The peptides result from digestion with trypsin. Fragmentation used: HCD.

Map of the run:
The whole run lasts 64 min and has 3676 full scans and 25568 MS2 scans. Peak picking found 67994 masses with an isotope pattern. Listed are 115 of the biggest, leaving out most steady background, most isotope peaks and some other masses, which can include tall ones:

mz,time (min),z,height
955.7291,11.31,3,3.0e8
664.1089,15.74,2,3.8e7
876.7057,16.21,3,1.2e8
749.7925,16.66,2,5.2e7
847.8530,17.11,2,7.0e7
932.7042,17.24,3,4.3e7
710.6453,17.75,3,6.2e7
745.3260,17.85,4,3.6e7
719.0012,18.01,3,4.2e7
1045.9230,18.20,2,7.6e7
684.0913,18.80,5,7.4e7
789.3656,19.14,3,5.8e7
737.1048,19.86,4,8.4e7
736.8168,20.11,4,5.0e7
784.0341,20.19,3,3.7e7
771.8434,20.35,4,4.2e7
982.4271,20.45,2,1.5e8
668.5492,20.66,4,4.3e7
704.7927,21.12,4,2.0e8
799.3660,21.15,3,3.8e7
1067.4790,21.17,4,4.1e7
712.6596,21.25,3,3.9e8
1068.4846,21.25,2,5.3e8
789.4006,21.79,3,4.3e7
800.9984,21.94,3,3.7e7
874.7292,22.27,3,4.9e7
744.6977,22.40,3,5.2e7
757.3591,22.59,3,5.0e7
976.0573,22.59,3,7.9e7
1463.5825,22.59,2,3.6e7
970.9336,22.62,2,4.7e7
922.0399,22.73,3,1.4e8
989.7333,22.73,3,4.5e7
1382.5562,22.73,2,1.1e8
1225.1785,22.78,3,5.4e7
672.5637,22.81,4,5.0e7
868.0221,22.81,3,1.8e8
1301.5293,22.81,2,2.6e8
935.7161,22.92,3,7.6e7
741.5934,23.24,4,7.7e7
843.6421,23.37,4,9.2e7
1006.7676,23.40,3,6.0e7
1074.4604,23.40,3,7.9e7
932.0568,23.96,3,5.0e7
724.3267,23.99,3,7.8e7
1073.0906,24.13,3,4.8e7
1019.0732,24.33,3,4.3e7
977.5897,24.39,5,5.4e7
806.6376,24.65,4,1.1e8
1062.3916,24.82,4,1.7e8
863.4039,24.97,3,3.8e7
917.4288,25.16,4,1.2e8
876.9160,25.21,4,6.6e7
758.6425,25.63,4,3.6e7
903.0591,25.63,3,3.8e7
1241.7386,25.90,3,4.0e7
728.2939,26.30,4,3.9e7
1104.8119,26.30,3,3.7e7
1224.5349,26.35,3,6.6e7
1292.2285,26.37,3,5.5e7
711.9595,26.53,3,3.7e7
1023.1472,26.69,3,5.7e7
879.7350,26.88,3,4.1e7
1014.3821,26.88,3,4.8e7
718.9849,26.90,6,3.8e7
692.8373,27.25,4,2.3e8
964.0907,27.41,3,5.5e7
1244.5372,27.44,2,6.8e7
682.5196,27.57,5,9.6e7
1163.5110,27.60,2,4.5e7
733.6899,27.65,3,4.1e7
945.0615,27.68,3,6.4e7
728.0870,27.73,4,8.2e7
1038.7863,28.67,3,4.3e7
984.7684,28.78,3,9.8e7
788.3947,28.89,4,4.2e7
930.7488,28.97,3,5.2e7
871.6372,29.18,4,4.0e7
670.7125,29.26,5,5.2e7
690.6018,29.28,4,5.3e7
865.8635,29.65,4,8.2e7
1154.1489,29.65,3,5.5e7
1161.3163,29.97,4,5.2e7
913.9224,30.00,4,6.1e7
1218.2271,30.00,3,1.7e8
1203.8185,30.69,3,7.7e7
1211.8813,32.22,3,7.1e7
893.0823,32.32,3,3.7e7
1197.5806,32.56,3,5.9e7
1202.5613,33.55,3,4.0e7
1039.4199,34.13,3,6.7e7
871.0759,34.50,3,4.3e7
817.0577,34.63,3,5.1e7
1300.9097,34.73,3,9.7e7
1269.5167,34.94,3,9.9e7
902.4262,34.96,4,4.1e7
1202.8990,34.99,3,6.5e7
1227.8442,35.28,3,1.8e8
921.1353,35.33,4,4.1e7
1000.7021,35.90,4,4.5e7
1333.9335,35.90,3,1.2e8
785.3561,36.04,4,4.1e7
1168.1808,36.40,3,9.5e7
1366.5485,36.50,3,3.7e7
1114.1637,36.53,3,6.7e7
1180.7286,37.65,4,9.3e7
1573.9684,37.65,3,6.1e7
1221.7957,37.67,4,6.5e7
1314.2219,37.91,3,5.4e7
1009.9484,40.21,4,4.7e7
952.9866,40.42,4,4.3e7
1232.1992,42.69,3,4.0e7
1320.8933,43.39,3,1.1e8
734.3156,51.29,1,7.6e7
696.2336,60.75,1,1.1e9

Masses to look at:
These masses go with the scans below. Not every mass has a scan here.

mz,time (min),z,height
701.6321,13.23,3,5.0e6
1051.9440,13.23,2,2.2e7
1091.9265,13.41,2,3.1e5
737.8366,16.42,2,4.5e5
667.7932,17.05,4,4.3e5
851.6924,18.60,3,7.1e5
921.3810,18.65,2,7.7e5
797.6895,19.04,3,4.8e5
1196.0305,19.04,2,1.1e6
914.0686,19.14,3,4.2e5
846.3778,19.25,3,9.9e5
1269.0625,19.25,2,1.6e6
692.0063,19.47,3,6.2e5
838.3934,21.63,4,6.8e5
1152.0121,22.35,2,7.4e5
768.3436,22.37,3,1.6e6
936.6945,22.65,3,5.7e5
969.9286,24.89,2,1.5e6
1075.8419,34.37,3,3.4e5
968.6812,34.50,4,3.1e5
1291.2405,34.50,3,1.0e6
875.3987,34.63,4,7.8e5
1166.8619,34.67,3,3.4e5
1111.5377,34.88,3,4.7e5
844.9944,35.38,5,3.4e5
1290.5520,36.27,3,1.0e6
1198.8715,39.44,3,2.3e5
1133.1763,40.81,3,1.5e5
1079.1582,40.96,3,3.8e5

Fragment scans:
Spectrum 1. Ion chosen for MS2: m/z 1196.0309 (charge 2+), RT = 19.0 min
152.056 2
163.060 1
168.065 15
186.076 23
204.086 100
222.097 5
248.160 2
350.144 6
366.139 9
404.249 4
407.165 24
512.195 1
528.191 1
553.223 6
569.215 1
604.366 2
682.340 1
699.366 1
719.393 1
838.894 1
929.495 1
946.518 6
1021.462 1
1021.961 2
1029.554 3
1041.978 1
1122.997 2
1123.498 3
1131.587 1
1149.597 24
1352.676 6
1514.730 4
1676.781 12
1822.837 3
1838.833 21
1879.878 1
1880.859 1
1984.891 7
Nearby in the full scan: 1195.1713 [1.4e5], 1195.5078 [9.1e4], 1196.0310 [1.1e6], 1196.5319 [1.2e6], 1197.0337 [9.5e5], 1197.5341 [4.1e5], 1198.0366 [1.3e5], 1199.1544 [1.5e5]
Fragment annotation: y2 at 248.160, y4 at 404.249, y6 at 604.366, y7 at 719.393, b7 at 699.366, b7-17 at 682.340, oxonium HexNAc-2H2O at 168.065, oxonium HexNAc-H2O at 186.076, oxonium HexNAc at 204.086, oxonium HexHexNAc at 366.139, oxonium HexHexNAcFuc at 512.195, oxonium Hex2HexNAc at 528.191, Y4^2 at 838.894, Y0 at 946.518, Y1 at 1149.597, Y2 at 1352.676, Y3 at 1514.730, Y4 at 1676.781, Y5 at 1838.833
Top candidate: LN[+1444.5339]DTVGVTK, 0.90

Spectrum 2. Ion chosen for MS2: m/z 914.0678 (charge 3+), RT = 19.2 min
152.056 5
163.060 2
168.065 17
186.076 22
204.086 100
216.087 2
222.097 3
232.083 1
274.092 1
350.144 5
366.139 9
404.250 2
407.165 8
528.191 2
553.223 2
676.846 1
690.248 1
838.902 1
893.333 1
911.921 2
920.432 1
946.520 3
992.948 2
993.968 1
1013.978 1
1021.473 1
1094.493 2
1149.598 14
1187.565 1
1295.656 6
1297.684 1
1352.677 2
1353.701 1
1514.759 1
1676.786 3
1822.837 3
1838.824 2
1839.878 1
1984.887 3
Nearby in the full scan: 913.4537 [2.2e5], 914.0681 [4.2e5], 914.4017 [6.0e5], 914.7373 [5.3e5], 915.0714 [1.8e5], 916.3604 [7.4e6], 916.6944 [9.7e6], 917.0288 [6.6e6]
Fragment annotation: -
Top candidate: no peptide assigned

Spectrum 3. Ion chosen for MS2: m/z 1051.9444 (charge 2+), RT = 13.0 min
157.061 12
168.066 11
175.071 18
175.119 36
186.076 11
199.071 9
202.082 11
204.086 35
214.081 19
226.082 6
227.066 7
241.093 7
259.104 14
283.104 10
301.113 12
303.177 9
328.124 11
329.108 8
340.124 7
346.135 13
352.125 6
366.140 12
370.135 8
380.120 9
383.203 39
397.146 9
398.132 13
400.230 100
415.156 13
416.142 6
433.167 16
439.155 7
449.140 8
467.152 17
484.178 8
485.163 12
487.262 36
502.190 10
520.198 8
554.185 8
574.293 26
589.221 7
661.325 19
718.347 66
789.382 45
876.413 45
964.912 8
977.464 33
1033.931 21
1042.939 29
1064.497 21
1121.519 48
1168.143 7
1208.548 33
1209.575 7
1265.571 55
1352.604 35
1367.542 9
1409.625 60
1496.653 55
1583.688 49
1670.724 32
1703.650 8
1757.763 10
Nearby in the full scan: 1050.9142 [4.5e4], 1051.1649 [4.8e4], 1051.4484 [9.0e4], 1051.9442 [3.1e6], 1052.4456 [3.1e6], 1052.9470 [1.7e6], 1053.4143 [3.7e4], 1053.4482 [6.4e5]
Fragment annotation: y1 at 175.119, y3 at 303.177, y4 at 400.230, y5 at 487.262, y6 at 574.293, y7 at 661.325, y8 at 718.347, y9 at 789.382, y10 at 876.413, y11 at 977.464, y12 at 1064.497, y13 at 1121.519, y14 at 1208.548, y15 at 1265.571, y16 at 1352.604, y17 at 1409.625, y18 at 1496.653, y19 at 1583.688, y20 at 1670.724, y21 at 1757.763, y23^2 at 964.912, b2 at 175.071, b4 at 346.135, b5 at 433.167, b6 at 520.198, b21 at 1703.650, y4-17 at 383.203, b2-18 at 157.061, b3-18 at 214.081, b4-18 at 328.124, b4-17 at 329.108, b5-18 at 415.156, b5-17 at 416.142, b6-18 at 502.190, b7-18 at 589.221, precursor-18^2 at 1042.939, int NS at 202.082, int SGN-18 at 241.093, int SGN at 259.104
Top candidate: SSGNSSSSGSGSGSTSAGSSSPGAR, 0.99

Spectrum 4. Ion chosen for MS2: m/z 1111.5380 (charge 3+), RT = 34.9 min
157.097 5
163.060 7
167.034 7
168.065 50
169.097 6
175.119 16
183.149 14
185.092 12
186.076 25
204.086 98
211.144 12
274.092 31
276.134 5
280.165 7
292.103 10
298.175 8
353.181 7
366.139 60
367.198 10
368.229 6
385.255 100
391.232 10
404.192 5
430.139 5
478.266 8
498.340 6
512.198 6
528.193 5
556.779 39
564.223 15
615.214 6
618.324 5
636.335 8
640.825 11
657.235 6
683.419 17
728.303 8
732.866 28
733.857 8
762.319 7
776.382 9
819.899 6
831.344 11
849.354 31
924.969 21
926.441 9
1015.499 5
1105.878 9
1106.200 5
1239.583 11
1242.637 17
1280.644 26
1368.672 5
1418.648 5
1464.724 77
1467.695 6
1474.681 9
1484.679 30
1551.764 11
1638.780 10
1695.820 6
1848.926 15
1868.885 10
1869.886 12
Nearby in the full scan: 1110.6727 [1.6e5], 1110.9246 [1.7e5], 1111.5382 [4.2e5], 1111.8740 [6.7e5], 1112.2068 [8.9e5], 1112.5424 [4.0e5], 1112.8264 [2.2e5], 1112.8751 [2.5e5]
Fragment annotation: y1 at 175.119, y3 at 385.255, y4 at 498.340, y6 at 683.419, y9 at 1015.499, y10^2 at 556.779, y12 at 1280.644, y12^2 at 640.825, y14 at 1464.724, y14^2 at 732.866, y15 at 1551.764, y15^2 at 776.382, y16 at 1638.780, y16^2 at 819.899, y18 at 1848.926, y18^2 at 924.969, y25^2 at 1242.637, b2 at 276.134, b4 at 404.192, b5 at 564.223, b7 at 762.319, b8 at 849.354, b12 at 1239.583, b15 at 1484.679, b19 at 1868.885, y3-17 at 368.229, b8-18 at 831.344, int SP-28 at 157.097, int AP at 169.097, int PL-28 at 183.149, int SP at 185.092, int PL at 211.144, int PLS-18 at 280.165, int PLS at 298.175, int PSPA at 353.181, int PPPV at 391.232, int PGC[+57.0215]D at 430.139, int PPPVS at 478.266, int PGC[+57.0215]DNA at 615.214, b19 M+1 at 1869.886
Top candidate: FQGAC[+57.0215]PTSPPPVSSAPLSSPSPAPGC[+57.0215]DNAIPLR, 0.99

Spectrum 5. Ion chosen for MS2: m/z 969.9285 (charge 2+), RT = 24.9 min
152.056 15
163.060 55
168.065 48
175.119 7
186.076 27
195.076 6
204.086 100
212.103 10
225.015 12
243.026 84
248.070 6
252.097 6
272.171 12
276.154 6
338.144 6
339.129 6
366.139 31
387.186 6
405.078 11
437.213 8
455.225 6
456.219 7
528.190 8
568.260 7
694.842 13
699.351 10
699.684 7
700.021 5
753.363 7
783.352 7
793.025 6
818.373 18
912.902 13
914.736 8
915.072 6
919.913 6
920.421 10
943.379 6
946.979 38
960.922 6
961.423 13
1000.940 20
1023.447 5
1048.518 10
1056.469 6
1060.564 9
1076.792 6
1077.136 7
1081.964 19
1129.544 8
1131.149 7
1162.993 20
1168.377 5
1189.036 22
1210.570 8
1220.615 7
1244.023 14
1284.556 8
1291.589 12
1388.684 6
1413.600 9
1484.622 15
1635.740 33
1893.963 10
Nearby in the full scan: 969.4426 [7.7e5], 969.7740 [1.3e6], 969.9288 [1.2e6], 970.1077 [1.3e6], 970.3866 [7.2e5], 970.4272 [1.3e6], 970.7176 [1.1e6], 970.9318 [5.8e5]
Fragment annotation: y2 at 276.154, y4 at 568.260, y6 at 783.352, y7 at 943.379, y8 at 1056.469, y10 at 1284.556, y11 at 1413.600, y12 at 1484.622, y16^2 at 912.902, b2 at 212.103, b5 at 455.225, y3-18 at 387.186, b2-17 at 195.076, b3-17 at 252.097, b4-18 at 338.144, b4-17 at 339.129, b5-18 at 437.213, precursor-18^2 at 960.922, precursor-17^2 at 961.423
Top candidate: NPGSVAENNLC[+57.0215]SQYEEK, 0.99

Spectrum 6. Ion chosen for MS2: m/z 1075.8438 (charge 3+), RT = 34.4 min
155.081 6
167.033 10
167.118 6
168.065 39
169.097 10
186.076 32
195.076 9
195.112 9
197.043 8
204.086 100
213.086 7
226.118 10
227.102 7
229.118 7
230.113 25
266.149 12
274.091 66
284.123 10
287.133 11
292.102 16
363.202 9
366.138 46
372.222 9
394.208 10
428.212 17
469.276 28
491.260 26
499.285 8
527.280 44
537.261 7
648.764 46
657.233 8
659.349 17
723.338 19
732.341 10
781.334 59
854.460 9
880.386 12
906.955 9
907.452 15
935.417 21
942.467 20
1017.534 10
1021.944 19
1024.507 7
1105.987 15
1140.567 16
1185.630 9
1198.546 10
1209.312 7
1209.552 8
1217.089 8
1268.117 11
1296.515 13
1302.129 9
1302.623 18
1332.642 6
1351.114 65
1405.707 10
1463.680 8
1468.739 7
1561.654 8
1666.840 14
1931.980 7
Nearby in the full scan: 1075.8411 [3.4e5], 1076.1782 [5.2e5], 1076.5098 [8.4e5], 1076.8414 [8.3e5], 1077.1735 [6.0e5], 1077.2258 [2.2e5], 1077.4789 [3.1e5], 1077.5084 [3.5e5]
Fragment annotation: y3 at 372.222, y4 at 469.276, y15^2 at 906.955, y16^2 at 942.467, y21^2 at 1217.089, b2 at 230.113, b3 at 287.133, b2-17 at 213.086, y15^2 M+1 at 907.452
Top candidate: TQGFEETGDTLYAPYSTHFQLQNQPPQK, 0.85

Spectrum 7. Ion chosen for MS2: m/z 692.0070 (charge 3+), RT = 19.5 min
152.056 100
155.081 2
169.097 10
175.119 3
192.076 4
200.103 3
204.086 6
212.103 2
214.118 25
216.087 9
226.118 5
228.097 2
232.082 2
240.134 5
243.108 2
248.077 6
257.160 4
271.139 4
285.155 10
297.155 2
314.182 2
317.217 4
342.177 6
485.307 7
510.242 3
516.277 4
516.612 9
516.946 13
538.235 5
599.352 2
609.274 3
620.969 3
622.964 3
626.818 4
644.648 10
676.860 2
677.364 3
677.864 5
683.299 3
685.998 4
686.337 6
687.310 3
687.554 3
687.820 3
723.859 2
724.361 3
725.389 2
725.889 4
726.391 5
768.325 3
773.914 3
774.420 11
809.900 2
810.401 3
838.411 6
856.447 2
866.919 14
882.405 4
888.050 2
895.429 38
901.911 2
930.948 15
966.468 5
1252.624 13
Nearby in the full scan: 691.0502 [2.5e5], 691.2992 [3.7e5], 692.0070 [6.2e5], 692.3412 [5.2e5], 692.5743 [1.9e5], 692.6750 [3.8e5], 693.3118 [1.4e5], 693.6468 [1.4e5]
Fragment annotation: y3 at 317.217, y5 at 485.307, y6 at 599.352, y9 at 856.447, y14 at 1252.624, y14^2 at 626.818, y16^2 at 723.859, y18^2 at 809.900, y19^2 at 838.411, y20^2 at 866.919, y21^2 at 895.429, y22^2 at 930.948, y22^3 at 620.969, y23^2 at 966.468, y23^3 at 644.648, b3 at 214.118, b4 at 285.155, b5 at 342.177, a4 at 257.160, a5 at 314.182, precursor-18^3 at 685.998, precursor-17^3 at 686.337, int AAG at 200.103, int PGG at 212.103, int PAG at 226.118, int GGQ at 243.108, int AAAG at 271.139, y16^2 M+1 at 724.361, y18^2 M+1 at 810.401
Top candidate: AAAAGGGATGHPGGGQGAENPAGLK, 0.99

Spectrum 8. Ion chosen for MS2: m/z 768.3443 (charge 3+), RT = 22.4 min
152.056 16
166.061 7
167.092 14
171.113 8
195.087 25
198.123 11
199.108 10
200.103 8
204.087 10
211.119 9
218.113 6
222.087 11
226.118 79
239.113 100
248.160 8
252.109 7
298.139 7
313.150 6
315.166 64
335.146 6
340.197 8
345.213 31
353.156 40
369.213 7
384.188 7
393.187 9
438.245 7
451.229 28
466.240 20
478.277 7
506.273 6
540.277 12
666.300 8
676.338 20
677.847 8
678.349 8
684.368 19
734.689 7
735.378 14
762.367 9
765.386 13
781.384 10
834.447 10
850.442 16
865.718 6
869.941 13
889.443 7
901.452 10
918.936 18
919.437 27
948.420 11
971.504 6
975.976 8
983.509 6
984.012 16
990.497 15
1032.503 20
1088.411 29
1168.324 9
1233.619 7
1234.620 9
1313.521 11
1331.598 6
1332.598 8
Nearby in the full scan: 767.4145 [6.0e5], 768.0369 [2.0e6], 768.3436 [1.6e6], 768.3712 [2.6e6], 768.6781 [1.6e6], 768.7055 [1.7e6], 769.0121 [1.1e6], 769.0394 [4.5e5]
Fragment annotation: y2 at 218.113, y3 at 315.166, y5 at 540.277, y7 at 765.386, y9 at 990.497, b11 at 1088.411, b13 at 1313.521, y2-18 at 200.103, y3-17 at 298.139
Top candidate: DGGGENTEEAQPQPQPQPQPQA, 0.90

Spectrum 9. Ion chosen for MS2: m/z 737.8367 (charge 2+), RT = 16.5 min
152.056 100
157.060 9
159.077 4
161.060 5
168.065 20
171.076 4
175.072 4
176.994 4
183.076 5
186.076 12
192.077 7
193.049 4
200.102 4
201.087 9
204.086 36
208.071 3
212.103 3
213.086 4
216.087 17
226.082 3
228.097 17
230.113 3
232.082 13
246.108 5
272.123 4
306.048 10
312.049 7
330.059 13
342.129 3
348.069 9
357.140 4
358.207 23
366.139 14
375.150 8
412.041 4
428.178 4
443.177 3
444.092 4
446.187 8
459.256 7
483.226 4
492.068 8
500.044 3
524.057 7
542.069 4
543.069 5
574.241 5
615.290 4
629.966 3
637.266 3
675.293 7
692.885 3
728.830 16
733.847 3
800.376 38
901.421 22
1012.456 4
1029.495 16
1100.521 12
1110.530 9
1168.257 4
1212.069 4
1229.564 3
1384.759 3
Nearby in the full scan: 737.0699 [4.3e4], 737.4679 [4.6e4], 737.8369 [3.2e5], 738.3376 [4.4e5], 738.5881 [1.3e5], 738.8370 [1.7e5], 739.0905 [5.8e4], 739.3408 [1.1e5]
Fragment annotation: y3 at 358.207, y4 at 459.256, y7 at 800.376, y8 at 901.421, y9 at 1029.495, y10 at 1100.521, y11 at 1229.564, y11^2 at 615.290, b2 at 175.072, b3 at 246.108, b4 at 375.150, b5 at 446.187, b6 at 574.241, b7 at 675.293, y9-17 at 1012.456, b2-18 at 157.060, b3-18 at 228.097, b4-18 at 357.140, b5-18 at 428.178, precursor-18^2 at 728.830, int AEA at 272.123, int PED at 342.129, int TPED at 443.177
Top candidate: SSAEAQTPEDTPNK, 0.99

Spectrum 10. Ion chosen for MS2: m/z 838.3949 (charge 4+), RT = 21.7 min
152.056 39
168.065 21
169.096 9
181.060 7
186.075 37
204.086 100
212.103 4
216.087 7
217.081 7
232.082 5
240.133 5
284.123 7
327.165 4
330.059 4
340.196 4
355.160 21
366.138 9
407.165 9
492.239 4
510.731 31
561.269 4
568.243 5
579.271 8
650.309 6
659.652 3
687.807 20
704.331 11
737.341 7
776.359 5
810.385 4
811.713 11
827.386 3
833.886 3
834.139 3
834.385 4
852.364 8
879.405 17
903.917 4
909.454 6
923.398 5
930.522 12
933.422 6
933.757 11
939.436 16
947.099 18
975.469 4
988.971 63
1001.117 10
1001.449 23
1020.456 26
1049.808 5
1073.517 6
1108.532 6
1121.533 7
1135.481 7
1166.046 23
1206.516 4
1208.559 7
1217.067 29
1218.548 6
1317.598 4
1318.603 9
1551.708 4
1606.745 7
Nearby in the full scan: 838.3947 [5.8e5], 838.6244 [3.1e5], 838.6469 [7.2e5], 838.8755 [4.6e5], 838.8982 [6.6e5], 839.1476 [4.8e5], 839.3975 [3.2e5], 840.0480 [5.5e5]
Fragment annotation: y5 at 492.239, y6 at 579.271, y7 at 650.309, y8 at 737.341, y9 at 852.364, y10 at 923.398, y11 at 1020.456, y11^2 at 510.731, y12 at 1135.481, y12^2 at 568.243, y13 at 1206.516, y15^2 at 687.807, b8 at 704.331, b15 at 1317.598, b17 at 1551.708, b17^2 at 776.359, b20^2 at 903.917, b21^2 at 939.436, b22^2 at 988.971, b22^3 at 659.652, b25^2 at 1108.532, b26^2 at 1166.046, y27-17^2 at 1218.548, precursor-18^4 at 833.886, precursor-17^4 at 834.139, int PAA at 240.133, int ADP at 284.123, int PSAA at 327.165, int PAAD at 355.160, precursor-17^4 M+1 at 834.385
Top candidate: RAGSSASSPPSASSSPHPSAAVPAADPADSASGSSNK, 0.90

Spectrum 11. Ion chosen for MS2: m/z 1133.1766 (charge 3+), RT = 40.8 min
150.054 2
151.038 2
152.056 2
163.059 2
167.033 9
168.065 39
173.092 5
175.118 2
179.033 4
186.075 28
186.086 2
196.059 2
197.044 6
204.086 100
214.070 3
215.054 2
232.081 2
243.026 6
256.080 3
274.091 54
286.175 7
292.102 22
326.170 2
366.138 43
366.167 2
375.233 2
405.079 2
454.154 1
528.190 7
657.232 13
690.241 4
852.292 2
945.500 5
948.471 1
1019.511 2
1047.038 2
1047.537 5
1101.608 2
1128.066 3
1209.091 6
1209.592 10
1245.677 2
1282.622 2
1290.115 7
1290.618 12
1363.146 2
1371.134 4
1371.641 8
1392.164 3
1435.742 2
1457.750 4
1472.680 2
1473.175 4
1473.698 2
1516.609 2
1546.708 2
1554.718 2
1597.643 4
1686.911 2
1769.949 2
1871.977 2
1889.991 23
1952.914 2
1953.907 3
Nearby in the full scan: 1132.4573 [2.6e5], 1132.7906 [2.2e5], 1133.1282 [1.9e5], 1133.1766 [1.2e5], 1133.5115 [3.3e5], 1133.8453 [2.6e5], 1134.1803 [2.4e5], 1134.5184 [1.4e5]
Fragment annotation: y1 at 175.118, y3 at 375.233, b2 at 173.092, b3 at 286.175, oxonium HexNAc-2H2O at 168.065, oxonium HexNAc-H2O at 186.075, oxonium HexNAc at 204.086, oxonium NeuAc-H2O at 274.091, oxonium NeuAc at 292.102, oxonium HexHexNAc at 366.138, oxonium Hex2HexNAc at 528.190, oxonium HexHexNAcNeuAc at 657.232, Y1^2 at 945.500, Y2^2 at 1047.038, Y3^2 at 1128.066, Y4^2 at 1209.091, Y5^2 at 1290.115, Y0 at 1686.911, Y1 at 1889.991, int QG at 186.086, int PDL at 326.170, Y2^2 M+1 at 1047.537, Y4^2 M+1 at 1209.592, Y5^2 M+1 at 1290.618
Top candidate: TALFPDLLAQGN[+1710.5977]ASLR, 0.90

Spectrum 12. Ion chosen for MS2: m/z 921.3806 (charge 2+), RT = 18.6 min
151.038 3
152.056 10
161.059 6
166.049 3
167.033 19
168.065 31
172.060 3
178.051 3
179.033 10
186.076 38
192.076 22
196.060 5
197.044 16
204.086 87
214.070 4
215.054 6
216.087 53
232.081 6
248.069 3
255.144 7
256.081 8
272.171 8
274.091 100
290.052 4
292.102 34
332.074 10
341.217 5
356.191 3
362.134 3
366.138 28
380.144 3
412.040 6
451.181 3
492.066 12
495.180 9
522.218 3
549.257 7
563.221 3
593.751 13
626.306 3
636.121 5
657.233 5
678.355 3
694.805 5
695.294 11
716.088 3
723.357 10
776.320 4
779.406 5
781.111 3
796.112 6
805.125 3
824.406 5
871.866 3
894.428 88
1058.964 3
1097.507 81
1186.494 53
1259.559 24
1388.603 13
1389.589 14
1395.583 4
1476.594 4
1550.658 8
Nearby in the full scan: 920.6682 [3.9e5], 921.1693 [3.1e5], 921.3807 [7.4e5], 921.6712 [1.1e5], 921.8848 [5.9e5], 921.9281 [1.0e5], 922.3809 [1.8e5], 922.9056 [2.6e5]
Fragment annotation: y2 at 272.171, y6 at 678.355, y7 at 779.406, b3 at 380.144, b4 at 451.181, b5 at 522.218, y2-17 at 255.144, y3-17 at 356.191, b3-18 at 362.134, oxonium HexNAc-2H2O at 168.065, oxonium HexNAc-H2O at 186.076, oxonium HexNAc at 204.086, oxonium NeuAc-H2O at 274.091, oxonium NeuAc at 292.102, oxonium HexHexNAc at 366.138, Y1^2 at 549.257, oxonium HexHexNAcNeuAc at 657.233, Y0 at 894.428, Y1 at 1097.507
Top candidate: DTYAATPR, carrying O-linked sugar of composition HexNAc1Hex1NeuAc2 (+947.323 Da) at an undetermined site, 0.90

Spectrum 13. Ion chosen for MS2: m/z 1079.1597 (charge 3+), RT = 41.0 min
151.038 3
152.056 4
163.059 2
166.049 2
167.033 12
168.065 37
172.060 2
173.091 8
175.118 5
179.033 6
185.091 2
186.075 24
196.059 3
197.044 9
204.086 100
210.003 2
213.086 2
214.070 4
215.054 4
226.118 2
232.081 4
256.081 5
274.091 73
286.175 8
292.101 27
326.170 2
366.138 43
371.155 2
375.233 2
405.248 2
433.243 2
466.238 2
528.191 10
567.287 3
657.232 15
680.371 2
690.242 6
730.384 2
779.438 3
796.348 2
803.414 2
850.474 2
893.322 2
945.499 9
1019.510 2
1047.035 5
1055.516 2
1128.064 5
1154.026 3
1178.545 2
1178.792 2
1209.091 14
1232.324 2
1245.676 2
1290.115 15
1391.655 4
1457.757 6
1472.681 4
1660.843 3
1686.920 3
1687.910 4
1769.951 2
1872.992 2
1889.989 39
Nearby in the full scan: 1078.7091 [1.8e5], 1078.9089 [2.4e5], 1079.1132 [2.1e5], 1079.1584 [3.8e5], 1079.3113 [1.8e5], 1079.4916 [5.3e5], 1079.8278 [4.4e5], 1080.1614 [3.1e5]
Fragment annotation: y1 at 175.118, y3 at 375.233, b2 at 173.091, b3 at 286.175, b4 at 433.243, a4 at 405.248, oxonium HexNAc-2H2O at 168.065, oxonium HexNAc-H2O at 186.075, oxonium HexNAc at 204.086, oxonium NeuAc-H2O at 274.091, oxonium NeuAc at 292.101, oxonium HexHexNAc at 366.138, oxonium Hex2HexNAc at 528.191, oxonium HexHexNAcNeuAc at 657.232, Y1^2 at 945.499, Y2^2 at 1047.035, Y3^2 at 1128.064, Y4^2 at 1209.091, Y5^2 at 1290.115, Y0 at 1686.920, Y1 at 1889.989, int PD-28 at 185.091, int PD at 213.086, int PDL at 326.170, Y0 M+1 at 1687.910
Top candidate: TALFPDLLAQGN[+1548.5448]ASLR, 0.90

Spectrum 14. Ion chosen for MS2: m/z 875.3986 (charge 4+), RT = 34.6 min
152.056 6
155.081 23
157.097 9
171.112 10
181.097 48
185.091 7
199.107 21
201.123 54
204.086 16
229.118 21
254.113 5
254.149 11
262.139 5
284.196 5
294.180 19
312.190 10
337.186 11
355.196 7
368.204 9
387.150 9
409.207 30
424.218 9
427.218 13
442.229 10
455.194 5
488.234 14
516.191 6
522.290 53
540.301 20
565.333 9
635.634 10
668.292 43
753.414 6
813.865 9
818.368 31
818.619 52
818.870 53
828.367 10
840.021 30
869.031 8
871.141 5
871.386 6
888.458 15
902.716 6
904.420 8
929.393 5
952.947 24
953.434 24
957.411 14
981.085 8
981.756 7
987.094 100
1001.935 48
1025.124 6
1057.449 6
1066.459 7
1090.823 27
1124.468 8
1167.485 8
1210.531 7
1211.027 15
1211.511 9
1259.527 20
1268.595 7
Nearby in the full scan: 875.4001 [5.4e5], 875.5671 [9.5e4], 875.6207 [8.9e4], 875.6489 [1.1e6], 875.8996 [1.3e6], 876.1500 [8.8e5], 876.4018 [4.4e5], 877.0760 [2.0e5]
Fragment annotation: y2 at 262.139, y4 at 488.234, y17^2 at 1001.935, y17^3 at 668.292, y18^2 at 1066.459, y20^2 at 1167.485, y22^2 at 1259.527, y22^3 at 840.021, y23^3 at 869.031, y24^3 at 902.716, y27^3 at 987.094, y30^3 at 1090.823, y30^4 at 818.368, b2 at 229.118, b4 at 427.218, b5 at 540.301, y16-98^2 at 904.420, y17-98^2 at 952.947, y18-18^2 at 1057.449, y22-98^2 at 1210.531, b4-18 at 409.207, b5-18 at 522.290, a2 at 201.123, precursor-17^4 at 871.141, int PG at 155.081, int GV at 157.097, int PT-28 at 171.112, int PT-18 at 181.097, int SP at 185.091, int PT at 199.107, int PGV at 254.149, int LPT-18 at 294.180, int LPT at 312.190, int PGVT at 355.196, int PSSD at 387.150, int PGVTS at 442.229, int EPPM at 455.194, int PSSDE at 516.191, int PTIPGV at 565.333, y30^4 M+1 at 818.619, y30^4 M+2 at 818.870, precursor-17^4 M+1 at 871.386, y22-98^2 M+1 at 1211.027
Top candidate: DLPTIPGVTSPSSDEPPMEASQSHLRNS[+79.9663]PEDK, 0.55 or DLPTIPGVTSPSSDEPPMEAS[+79.9663]QSHLRNSPEDK, 0.10 or DLPTIPGVTSPSSDEPPMEASQS[+79.9663]HLRNSPEDK, 0.10
Localization is not certain.

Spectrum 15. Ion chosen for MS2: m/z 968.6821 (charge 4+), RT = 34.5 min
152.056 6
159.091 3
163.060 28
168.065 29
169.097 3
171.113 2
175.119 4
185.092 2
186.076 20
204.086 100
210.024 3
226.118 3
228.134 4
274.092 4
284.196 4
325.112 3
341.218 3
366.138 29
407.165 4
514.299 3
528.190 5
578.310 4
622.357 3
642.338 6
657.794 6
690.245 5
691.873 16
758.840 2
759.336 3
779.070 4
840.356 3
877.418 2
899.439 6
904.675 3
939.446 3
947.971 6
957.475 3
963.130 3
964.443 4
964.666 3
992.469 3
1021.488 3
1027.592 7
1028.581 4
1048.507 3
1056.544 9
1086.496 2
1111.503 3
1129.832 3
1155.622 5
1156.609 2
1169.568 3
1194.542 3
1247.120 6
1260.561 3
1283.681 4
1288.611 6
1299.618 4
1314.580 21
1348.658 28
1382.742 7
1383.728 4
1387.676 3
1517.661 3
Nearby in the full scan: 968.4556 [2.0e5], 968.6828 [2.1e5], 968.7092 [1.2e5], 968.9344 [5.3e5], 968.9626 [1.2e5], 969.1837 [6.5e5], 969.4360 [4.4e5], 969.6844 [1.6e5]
Fragment annotation: y1 at 175.119, y9 at 1111.503, b2 at 171.113, b3 at 284.196, b10 at 957.475, b11 at 1056.544, b12 at 1155.622, b12^2 at 578.310, b13 at 1283.681, b13^2 at 642.338, b14 at 1382.742, b14^2 at 691.873, oxonium HexNAc-2H2O at 168.065, oxonium HexNAc-H2O at 186.076, oxonium HexNAc at 204.086, oxonium HexHexNAc at 366.138, oxonium Hex2HexNAc at 528.190, Y1^3 at 899.439, Y0^2 at 1247.120, Y1^2 at 1348.658, int VQ at 228.134
Top candidate: GLLYAASHSGVVQVPMAN[+1378.4757]C[+57.0215]SLYR, 0.90

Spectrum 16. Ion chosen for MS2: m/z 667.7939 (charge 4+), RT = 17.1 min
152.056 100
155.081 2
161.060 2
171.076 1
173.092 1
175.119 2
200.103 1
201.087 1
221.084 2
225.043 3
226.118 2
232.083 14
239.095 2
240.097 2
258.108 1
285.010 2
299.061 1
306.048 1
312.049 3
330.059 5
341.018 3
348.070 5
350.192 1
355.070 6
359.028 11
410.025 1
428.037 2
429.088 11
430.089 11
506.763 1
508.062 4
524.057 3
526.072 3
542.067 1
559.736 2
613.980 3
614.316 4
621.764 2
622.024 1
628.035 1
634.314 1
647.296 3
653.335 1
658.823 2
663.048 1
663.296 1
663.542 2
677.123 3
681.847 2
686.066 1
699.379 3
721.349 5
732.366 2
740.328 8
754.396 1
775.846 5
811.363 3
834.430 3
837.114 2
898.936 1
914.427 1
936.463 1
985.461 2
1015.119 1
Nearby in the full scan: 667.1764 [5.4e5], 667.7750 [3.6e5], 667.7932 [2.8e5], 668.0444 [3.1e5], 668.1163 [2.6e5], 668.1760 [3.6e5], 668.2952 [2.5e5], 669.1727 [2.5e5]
Fragment annotation: y1 at 175.119, y6 at 754.396, y7 at 914.427, y8 at 985.461, y12^2 at 647.296, y14^2 at 740.328, y15^2 at 775.846, y16^2 at 811.363, y23^4 at 621.764, precursor-18^4 at 663.296, precursor-17^4 at 663.542
Top candidate: LAQC[+57.0215]QSC[+57.0215]AQAAGEGGGHAC[+57.0215]HSQQVR, 0.90

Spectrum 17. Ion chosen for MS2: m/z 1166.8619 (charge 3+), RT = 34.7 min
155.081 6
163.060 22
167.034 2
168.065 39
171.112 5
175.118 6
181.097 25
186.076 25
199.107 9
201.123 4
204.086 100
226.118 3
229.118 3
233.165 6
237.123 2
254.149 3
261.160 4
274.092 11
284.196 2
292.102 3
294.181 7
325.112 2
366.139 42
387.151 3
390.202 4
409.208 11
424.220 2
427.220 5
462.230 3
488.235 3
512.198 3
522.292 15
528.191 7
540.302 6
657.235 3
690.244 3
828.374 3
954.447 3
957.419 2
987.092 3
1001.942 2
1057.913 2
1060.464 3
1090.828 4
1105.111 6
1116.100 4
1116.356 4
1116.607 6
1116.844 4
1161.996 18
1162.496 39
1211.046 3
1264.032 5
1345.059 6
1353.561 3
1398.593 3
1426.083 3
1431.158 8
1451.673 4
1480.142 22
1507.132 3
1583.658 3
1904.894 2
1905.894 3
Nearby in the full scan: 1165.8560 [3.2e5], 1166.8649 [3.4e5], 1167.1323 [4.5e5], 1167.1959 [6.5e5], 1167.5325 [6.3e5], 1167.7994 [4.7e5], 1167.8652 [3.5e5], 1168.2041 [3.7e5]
Fragment annotation: y4 at 488.235, y17^2 at 1001.942, y24^2 at 1353.561, y27^2 at 1480.142, y30^3 at 1090.828, b2 at 229.118, b4 at 427.220, b5 at 540.302, y17-98 at 1904.894, y24-17^2 at 1345.059, y27-98^2 at 1431.158, b4-18 at 409.208, b5-18 at 522.292, a2 at 201.123, y17-98 M+1 at 1905.894
Top candidate: DLPTIPGVTSPSSDEPPMEASQSHLRNS[+79.9663]PEDK, 0.35 or DLPTIPGVTSPSSDEPPMEASQS[+79.9663]HLRNSPEDK, 0.10 or DLPTIPGVTSPSSDEPPMEAS[+79.9663]QSHLRNSPEDK, 0.05
Localization is not certain.

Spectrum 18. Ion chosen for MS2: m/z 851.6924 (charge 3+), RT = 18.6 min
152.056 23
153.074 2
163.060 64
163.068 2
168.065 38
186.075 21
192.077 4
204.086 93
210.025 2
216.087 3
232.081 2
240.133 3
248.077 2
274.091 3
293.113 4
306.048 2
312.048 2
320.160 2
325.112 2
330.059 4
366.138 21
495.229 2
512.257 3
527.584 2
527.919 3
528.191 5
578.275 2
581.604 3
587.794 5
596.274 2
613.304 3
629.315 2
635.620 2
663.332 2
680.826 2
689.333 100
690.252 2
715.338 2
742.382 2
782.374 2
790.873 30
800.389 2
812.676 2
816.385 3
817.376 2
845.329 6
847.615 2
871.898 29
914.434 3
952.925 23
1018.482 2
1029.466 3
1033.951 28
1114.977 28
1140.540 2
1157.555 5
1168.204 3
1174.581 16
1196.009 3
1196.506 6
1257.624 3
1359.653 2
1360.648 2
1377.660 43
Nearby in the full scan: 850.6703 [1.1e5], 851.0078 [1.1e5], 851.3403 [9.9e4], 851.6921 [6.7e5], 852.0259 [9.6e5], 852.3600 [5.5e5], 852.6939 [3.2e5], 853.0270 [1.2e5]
Fragment annotation: y4 at 512.257, y5 at 613.304, b3 at 320.160, b6 at 663.332, b7 at 800.389, b8 at 914.434, y4-17 at 495.229, y5-17 at 596.274, b7-18 at 782.374, oxonium HexNAc-2H2O at 168.065, oxonium HexNAc-H2O at 186.075, oxonium HexNAc at 204.086, oxonium HexHexNAc at 366.138, Y2^3 at 527.584, oxonium Hex2HexNAc at 528.191, Y3^3 at 581.604, Y0^2 at 587.794, Y4^3 at 635.620, Y1^2 at 689.333, Y2^2 at 790.873, Y3^2 at 871.898, Y4^2 at 952.925, Y5^2 at 1033.951, Y0 at 1174.581, Y1 at 1377.660, int YE at 293.113, Y2^3 M+1 at 527.919
Top candidate: GVYELTHNN[+1378.4757]K, 0.90

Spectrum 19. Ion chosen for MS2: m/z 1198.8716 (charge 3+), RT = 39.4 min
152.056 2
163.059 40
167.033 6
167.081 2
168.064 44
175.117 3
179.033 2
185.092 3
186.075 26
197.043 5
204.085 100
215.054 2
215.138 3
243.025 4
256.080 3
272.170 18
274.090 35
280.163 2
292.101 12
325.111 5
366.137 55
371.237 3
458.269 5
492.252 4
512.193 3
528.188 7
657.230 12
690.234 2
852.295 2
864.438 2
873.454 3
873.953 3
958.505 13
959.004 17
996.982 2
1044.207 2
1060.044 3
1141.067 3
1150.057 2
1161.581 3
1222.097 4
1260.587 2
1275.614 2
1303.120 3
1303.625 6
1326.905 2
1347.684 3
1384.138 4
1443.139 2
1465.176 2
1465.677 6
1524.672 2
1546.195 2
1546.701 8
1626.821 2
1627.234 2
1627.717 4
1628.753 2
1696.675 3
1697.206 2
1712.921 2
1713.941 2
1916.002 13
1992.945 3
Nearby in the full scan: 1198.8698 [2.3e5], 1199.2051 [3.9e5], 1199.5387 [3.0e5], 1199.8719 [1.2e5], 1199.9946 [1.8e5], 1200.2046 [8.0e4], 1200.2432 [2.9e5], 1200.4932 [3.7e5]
Fragment annotation: y1 at 175.117, y2 at 272.170, y3 at 371.237, y4 at 458.269, y8 at 958.505, oxonium HexNAc-2H2O at 168.064, oxonium HexNAc-H2O at 186.075, oxonium HexNAc at 204.085, oxonium NeuAc-H2O at 274.090, oxonium NeuAc at 292.101, oxonium HexHexNAc at 366.137, oxonium HexHexNAcFuc at 512.193, oxonium Hex2HexNAc at 528.188, oxonium HexHexNAcNeuAc at 657.230, Y2^2 at 1060.044, Y3^2 at 1141.067, Y4^2 at 1222.097, Y5^2 at 1303.120, Y0 at 1712.921, Y1 at 1916.002, int PS-18 at 167.081, int PS at 185.092, int LT at 215.138, Y5^2 M+1 at 1303.625
Top candidate: GLPSLTSVSWNISVPR with an N-glycan of about 1882 Da, composition not settled, 0.90

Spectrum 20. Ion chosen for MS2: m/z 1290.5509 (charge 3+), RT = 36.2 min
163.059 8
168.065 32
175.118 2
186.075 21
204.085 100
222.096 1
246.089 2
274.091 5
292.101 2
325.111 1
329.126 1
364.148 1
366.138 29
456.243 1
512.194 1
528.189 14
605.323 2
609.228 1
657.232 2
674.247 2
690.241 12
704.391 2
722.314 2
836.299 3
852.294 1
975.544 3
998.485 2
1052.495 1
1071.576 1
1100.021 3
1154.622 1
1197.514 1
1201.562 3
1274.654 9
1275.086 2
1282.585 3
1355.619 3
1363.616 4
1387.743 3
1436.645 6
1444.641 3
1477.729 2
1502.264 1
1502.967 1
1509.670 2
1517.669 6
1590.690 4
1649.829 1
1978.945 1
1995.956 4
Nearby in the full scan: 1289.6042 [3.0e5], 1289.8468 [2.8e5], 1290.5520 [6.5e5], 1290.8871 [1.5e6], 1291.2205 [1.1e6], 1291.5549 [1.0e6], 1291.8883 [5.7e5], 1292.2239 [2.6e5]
Fragment annotation: y1 at 175.118, y10 at 1071.576, b2 at 246.089, b5 at 609.228, b6 at 722.314, b3-18 at 329.126, oxonium HexNAc-2H2O at 168.065, oxonium HexNAc-H2O at 186.075, oxonium HexNAc at 204.085, oxonium HexHexNAc at 366.138, oxonium HexHexNAcFuc at 512.194, oxonium Hex2HexNAc at 528.189, Y1^2 at 998.485, Y2^2 at 1100.021, Y1 at 1995.956, int TFD at 364.148
Top candidate: NMTFDLPSDATVVLNR with an N-glycan of about 2077 Da, composition not settled, 0.90

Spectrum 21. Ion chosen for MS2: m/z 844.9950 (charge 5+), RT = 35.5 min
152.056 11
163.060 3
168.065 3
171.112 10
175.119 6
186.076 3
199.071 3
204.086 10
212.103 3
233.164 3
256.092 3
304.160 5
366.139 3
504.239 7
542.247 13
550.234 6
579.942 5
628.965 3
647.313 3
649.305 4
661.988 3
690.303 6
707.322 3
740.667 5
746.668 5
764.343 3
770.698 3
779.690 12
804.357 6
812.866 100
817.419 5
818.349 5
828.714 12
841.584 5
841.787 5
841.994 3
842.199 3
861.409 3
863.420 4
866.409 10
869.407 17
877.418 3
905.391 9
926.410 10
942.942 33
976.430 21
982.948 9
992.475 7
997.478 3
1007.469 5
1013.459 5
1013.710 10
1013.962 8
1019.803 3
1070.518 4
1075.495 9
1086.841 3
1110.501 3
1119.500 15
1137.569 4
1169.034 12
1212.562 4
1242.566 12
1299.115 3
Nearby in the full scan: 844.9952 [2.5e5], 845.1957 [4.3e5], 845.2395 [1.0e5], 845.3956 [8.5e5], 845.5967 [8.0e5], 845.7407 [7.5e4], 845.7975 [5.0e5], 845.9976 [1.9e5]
Fragment annotation: -
Top candidate: no confident match

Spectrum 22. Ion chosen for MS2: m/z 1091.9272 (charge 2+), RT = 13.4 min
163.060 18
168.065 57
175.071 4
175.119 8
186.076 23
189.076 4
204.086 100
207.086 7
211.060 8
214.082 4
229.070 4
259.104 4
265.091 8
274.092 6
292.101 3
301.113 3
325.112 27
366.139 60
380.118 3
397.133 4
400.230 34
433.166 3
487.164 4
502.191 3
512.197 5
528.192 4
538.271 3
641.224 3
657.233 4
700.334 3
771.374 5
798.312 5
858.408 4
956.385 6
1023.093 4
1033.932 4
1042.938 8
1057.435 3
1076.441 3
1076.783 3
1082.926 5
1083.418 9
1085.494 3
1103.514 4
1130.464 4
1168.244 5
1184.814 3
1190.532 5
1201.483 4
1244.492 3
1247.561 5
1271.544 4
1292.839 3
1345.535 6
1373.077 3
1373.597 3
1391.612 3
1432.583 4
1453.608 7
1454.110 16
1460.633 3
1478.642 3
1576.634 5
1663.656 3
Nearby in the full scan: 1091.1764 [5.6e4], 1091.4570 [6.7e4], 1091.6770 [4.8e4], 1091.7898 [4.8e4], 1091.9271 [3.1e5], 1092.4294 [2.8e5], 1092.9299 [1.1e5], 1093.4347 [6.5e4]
Against scan 3, this peptide measures about 79.97 Da heavier. Shared peaks include scan 3's b2, b5, y1 and y4. Shifted by that mass: scan 3's y8 to 798.312, y10 to 956.385, y11 to 1057.435, y13 to 1201.483, y15 to 1345.535.
Fragment annotation: y1 at 175.119, y4 at 400.230, y8 at 798.312, y10 at 956.385, y11 at 1057.435, y13 at 1201.483, y15 at 1345.535, y16 at 1432.583, y18 at 1576.634, y19 at 1663.656, b2 at 175.071, b5 at 433.166, y8-98 at 700.334, y9-98 at 771.374, y10-98 at 858.408, y13-98 at 1103.514, y14-98 at 1190.532, y15-98 at 1247.561, y17-98 at 1391.612, y18-98 at 1478.642, b3-18 at 214.082, b6-18 at 502.191, precursor-98^2 at 1042.938, precursor-18^2 at 1082.926, precursor-17^2 at 1083.418, int SGN at 259.104
Top candidate: SSGNSSSSGSGSGSTSAGSSS[+79.9663]PGAR, 0.75 or SSGNSSSSGSGSGSTSAGSS[+79.9663]SPGAR, 0.10 or SSGNSSSSGSGSGSTSAGS[+79.9663]SSPGAR, 0.10
Localization is not certain.

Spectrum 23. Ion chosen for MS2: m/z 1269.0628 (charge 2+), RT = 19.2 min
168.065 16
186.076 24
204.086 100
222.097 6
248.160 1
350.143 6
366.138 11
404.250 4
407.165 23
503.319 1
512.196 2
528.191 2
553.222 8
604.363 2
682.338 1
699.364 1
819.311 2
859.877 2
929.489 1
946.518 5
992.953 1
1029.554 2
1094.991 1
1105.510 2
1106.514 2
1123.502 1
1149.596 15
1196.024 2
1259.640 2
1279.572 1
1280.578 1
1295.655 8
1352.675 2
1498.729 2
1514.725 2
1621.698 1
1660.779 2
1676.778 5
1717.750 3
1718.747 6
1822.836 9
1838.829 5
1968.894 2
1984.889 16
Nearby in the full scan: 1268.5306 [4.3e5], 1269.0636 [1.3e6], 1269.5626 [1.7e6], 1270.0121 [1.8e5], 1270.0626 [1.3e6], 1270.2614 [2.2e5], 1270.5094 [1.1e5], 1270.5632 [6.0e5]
Fragment annotation: y2 at 248.160, y4 at 404.250, y5 at 503.319, y6 at 604.363, b7 at 699.364, b7-17 at 682.338, oxonium HexNAc-2H2O at 168.065, oxonium HexNAc-H2O at 186.076, oxonium HexNAc at 204.086, oxonium HexHexNAc at 366.138, oxonium HexHexNAcFuc at 512.196, oxonium Hex2HexNAc at 528.191, Y0 at 946.518, Y1 at 1149.596, Y1+Fuc at 1295.655, Y2 at 1352.675, Y2+Fuc at 1498.729, Y3 at 1514.725, Y4 at 1676.778, Y5 at 1838.829
Top candidate: LNDTVGVTK with an N-glycan of about 1591 Da, composition not settled, 0.90

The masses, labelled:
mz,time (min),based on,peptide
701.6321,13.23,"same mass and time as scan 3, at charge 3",SSGNSSSSGSGSGSTSAGSSSPGAR
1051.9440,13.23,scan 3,SSGNSSSSGSGSGSTSAGSSSPGAR
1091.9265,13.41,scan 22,SSGNSSSSGSGSGSTSAGSSS[+79.9663]PGAR (site uncertain)
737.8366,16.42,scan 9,SSAEAQTPEDTPNK
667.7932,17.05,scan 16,LAQC[+57.0215]QSC[+57.0215]AQAAGEGGGHAC[+57.0215]HSQQVR
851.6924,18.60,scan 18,GVYELTHNN[+1378.4757]K
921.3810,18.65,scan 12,DTYAATPR with O-linked sugar of composition HexNAc1Hex1NeuAc2 (+947.323 Da) (unlocalised)
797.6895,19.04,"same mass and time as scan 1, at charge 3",LN[+1444.5339]DTVGVTK
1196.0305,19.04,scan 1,LN[+1444.5339]DTVGVTK
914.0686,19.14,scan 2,not assigned
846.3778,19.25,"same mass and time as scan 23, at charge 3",LNDTVGVTK carrying about 1591 Da of N-glycan of unsettled composition
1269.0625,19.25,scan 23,"LNDTVGVTK with an N-glycan of about 1591 Da, composition not settled"
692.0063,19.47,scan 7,AAAAGGGATGHPGGGQGAENPAGLK
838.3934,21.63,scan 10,RAGSSASSPPSASSSPHPSAAVPAADPADSASGSSNK
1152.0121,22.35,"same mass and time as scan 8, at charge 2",DGGGENTEEAQPQPQPQPQPQA
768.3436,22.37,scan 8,DGGGENTEEAQPQPQPQPQPQA
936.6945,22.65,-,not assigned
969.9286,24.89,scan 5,NPGSVAENNLC[+57.0215]SQYEEK
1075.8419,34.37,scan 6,TQGFEETGDTLYAPYSTHFQLQNQPPQK
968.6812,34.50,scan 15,GLLYAASHSGVVQVPMAN[+1378.4757]C[+57.0215]SLYR
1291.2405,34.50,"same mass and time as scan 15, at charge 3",GLLYAASHSGVVQVPMAN[+1378.4757]C[+57.0215]SLYR
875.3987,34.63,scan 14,DLPTIPGVTSPSSDEPPMEASQSHLRNS[+79.9663]PEDK (uncertain)
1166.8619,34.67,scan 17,DLPTIPGVTSPSSDEPPMEASQSHLRNS[+79.9663]PEDK (only a guess)
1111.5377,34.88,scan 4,FQGAC[+57.0215]PTSPPPVSSAPLSSPSPAPGC[+57.0215]DNAIPLR
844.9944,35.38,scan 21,not assigned
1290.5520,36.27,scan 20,NMTFDLPSDATVVLNR plus an N-glycan near 2077 Da; its composition is open
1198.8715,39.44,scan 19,GLPSLTSVSWNISVPR plus an N-glycan near 1882 Da; its composition is open
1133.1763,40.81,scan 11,TALFPDLLAQGN[+1710.5977]ASLR
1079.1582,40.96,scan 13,TALFPDLLAQGN[+1548.5448]ASLR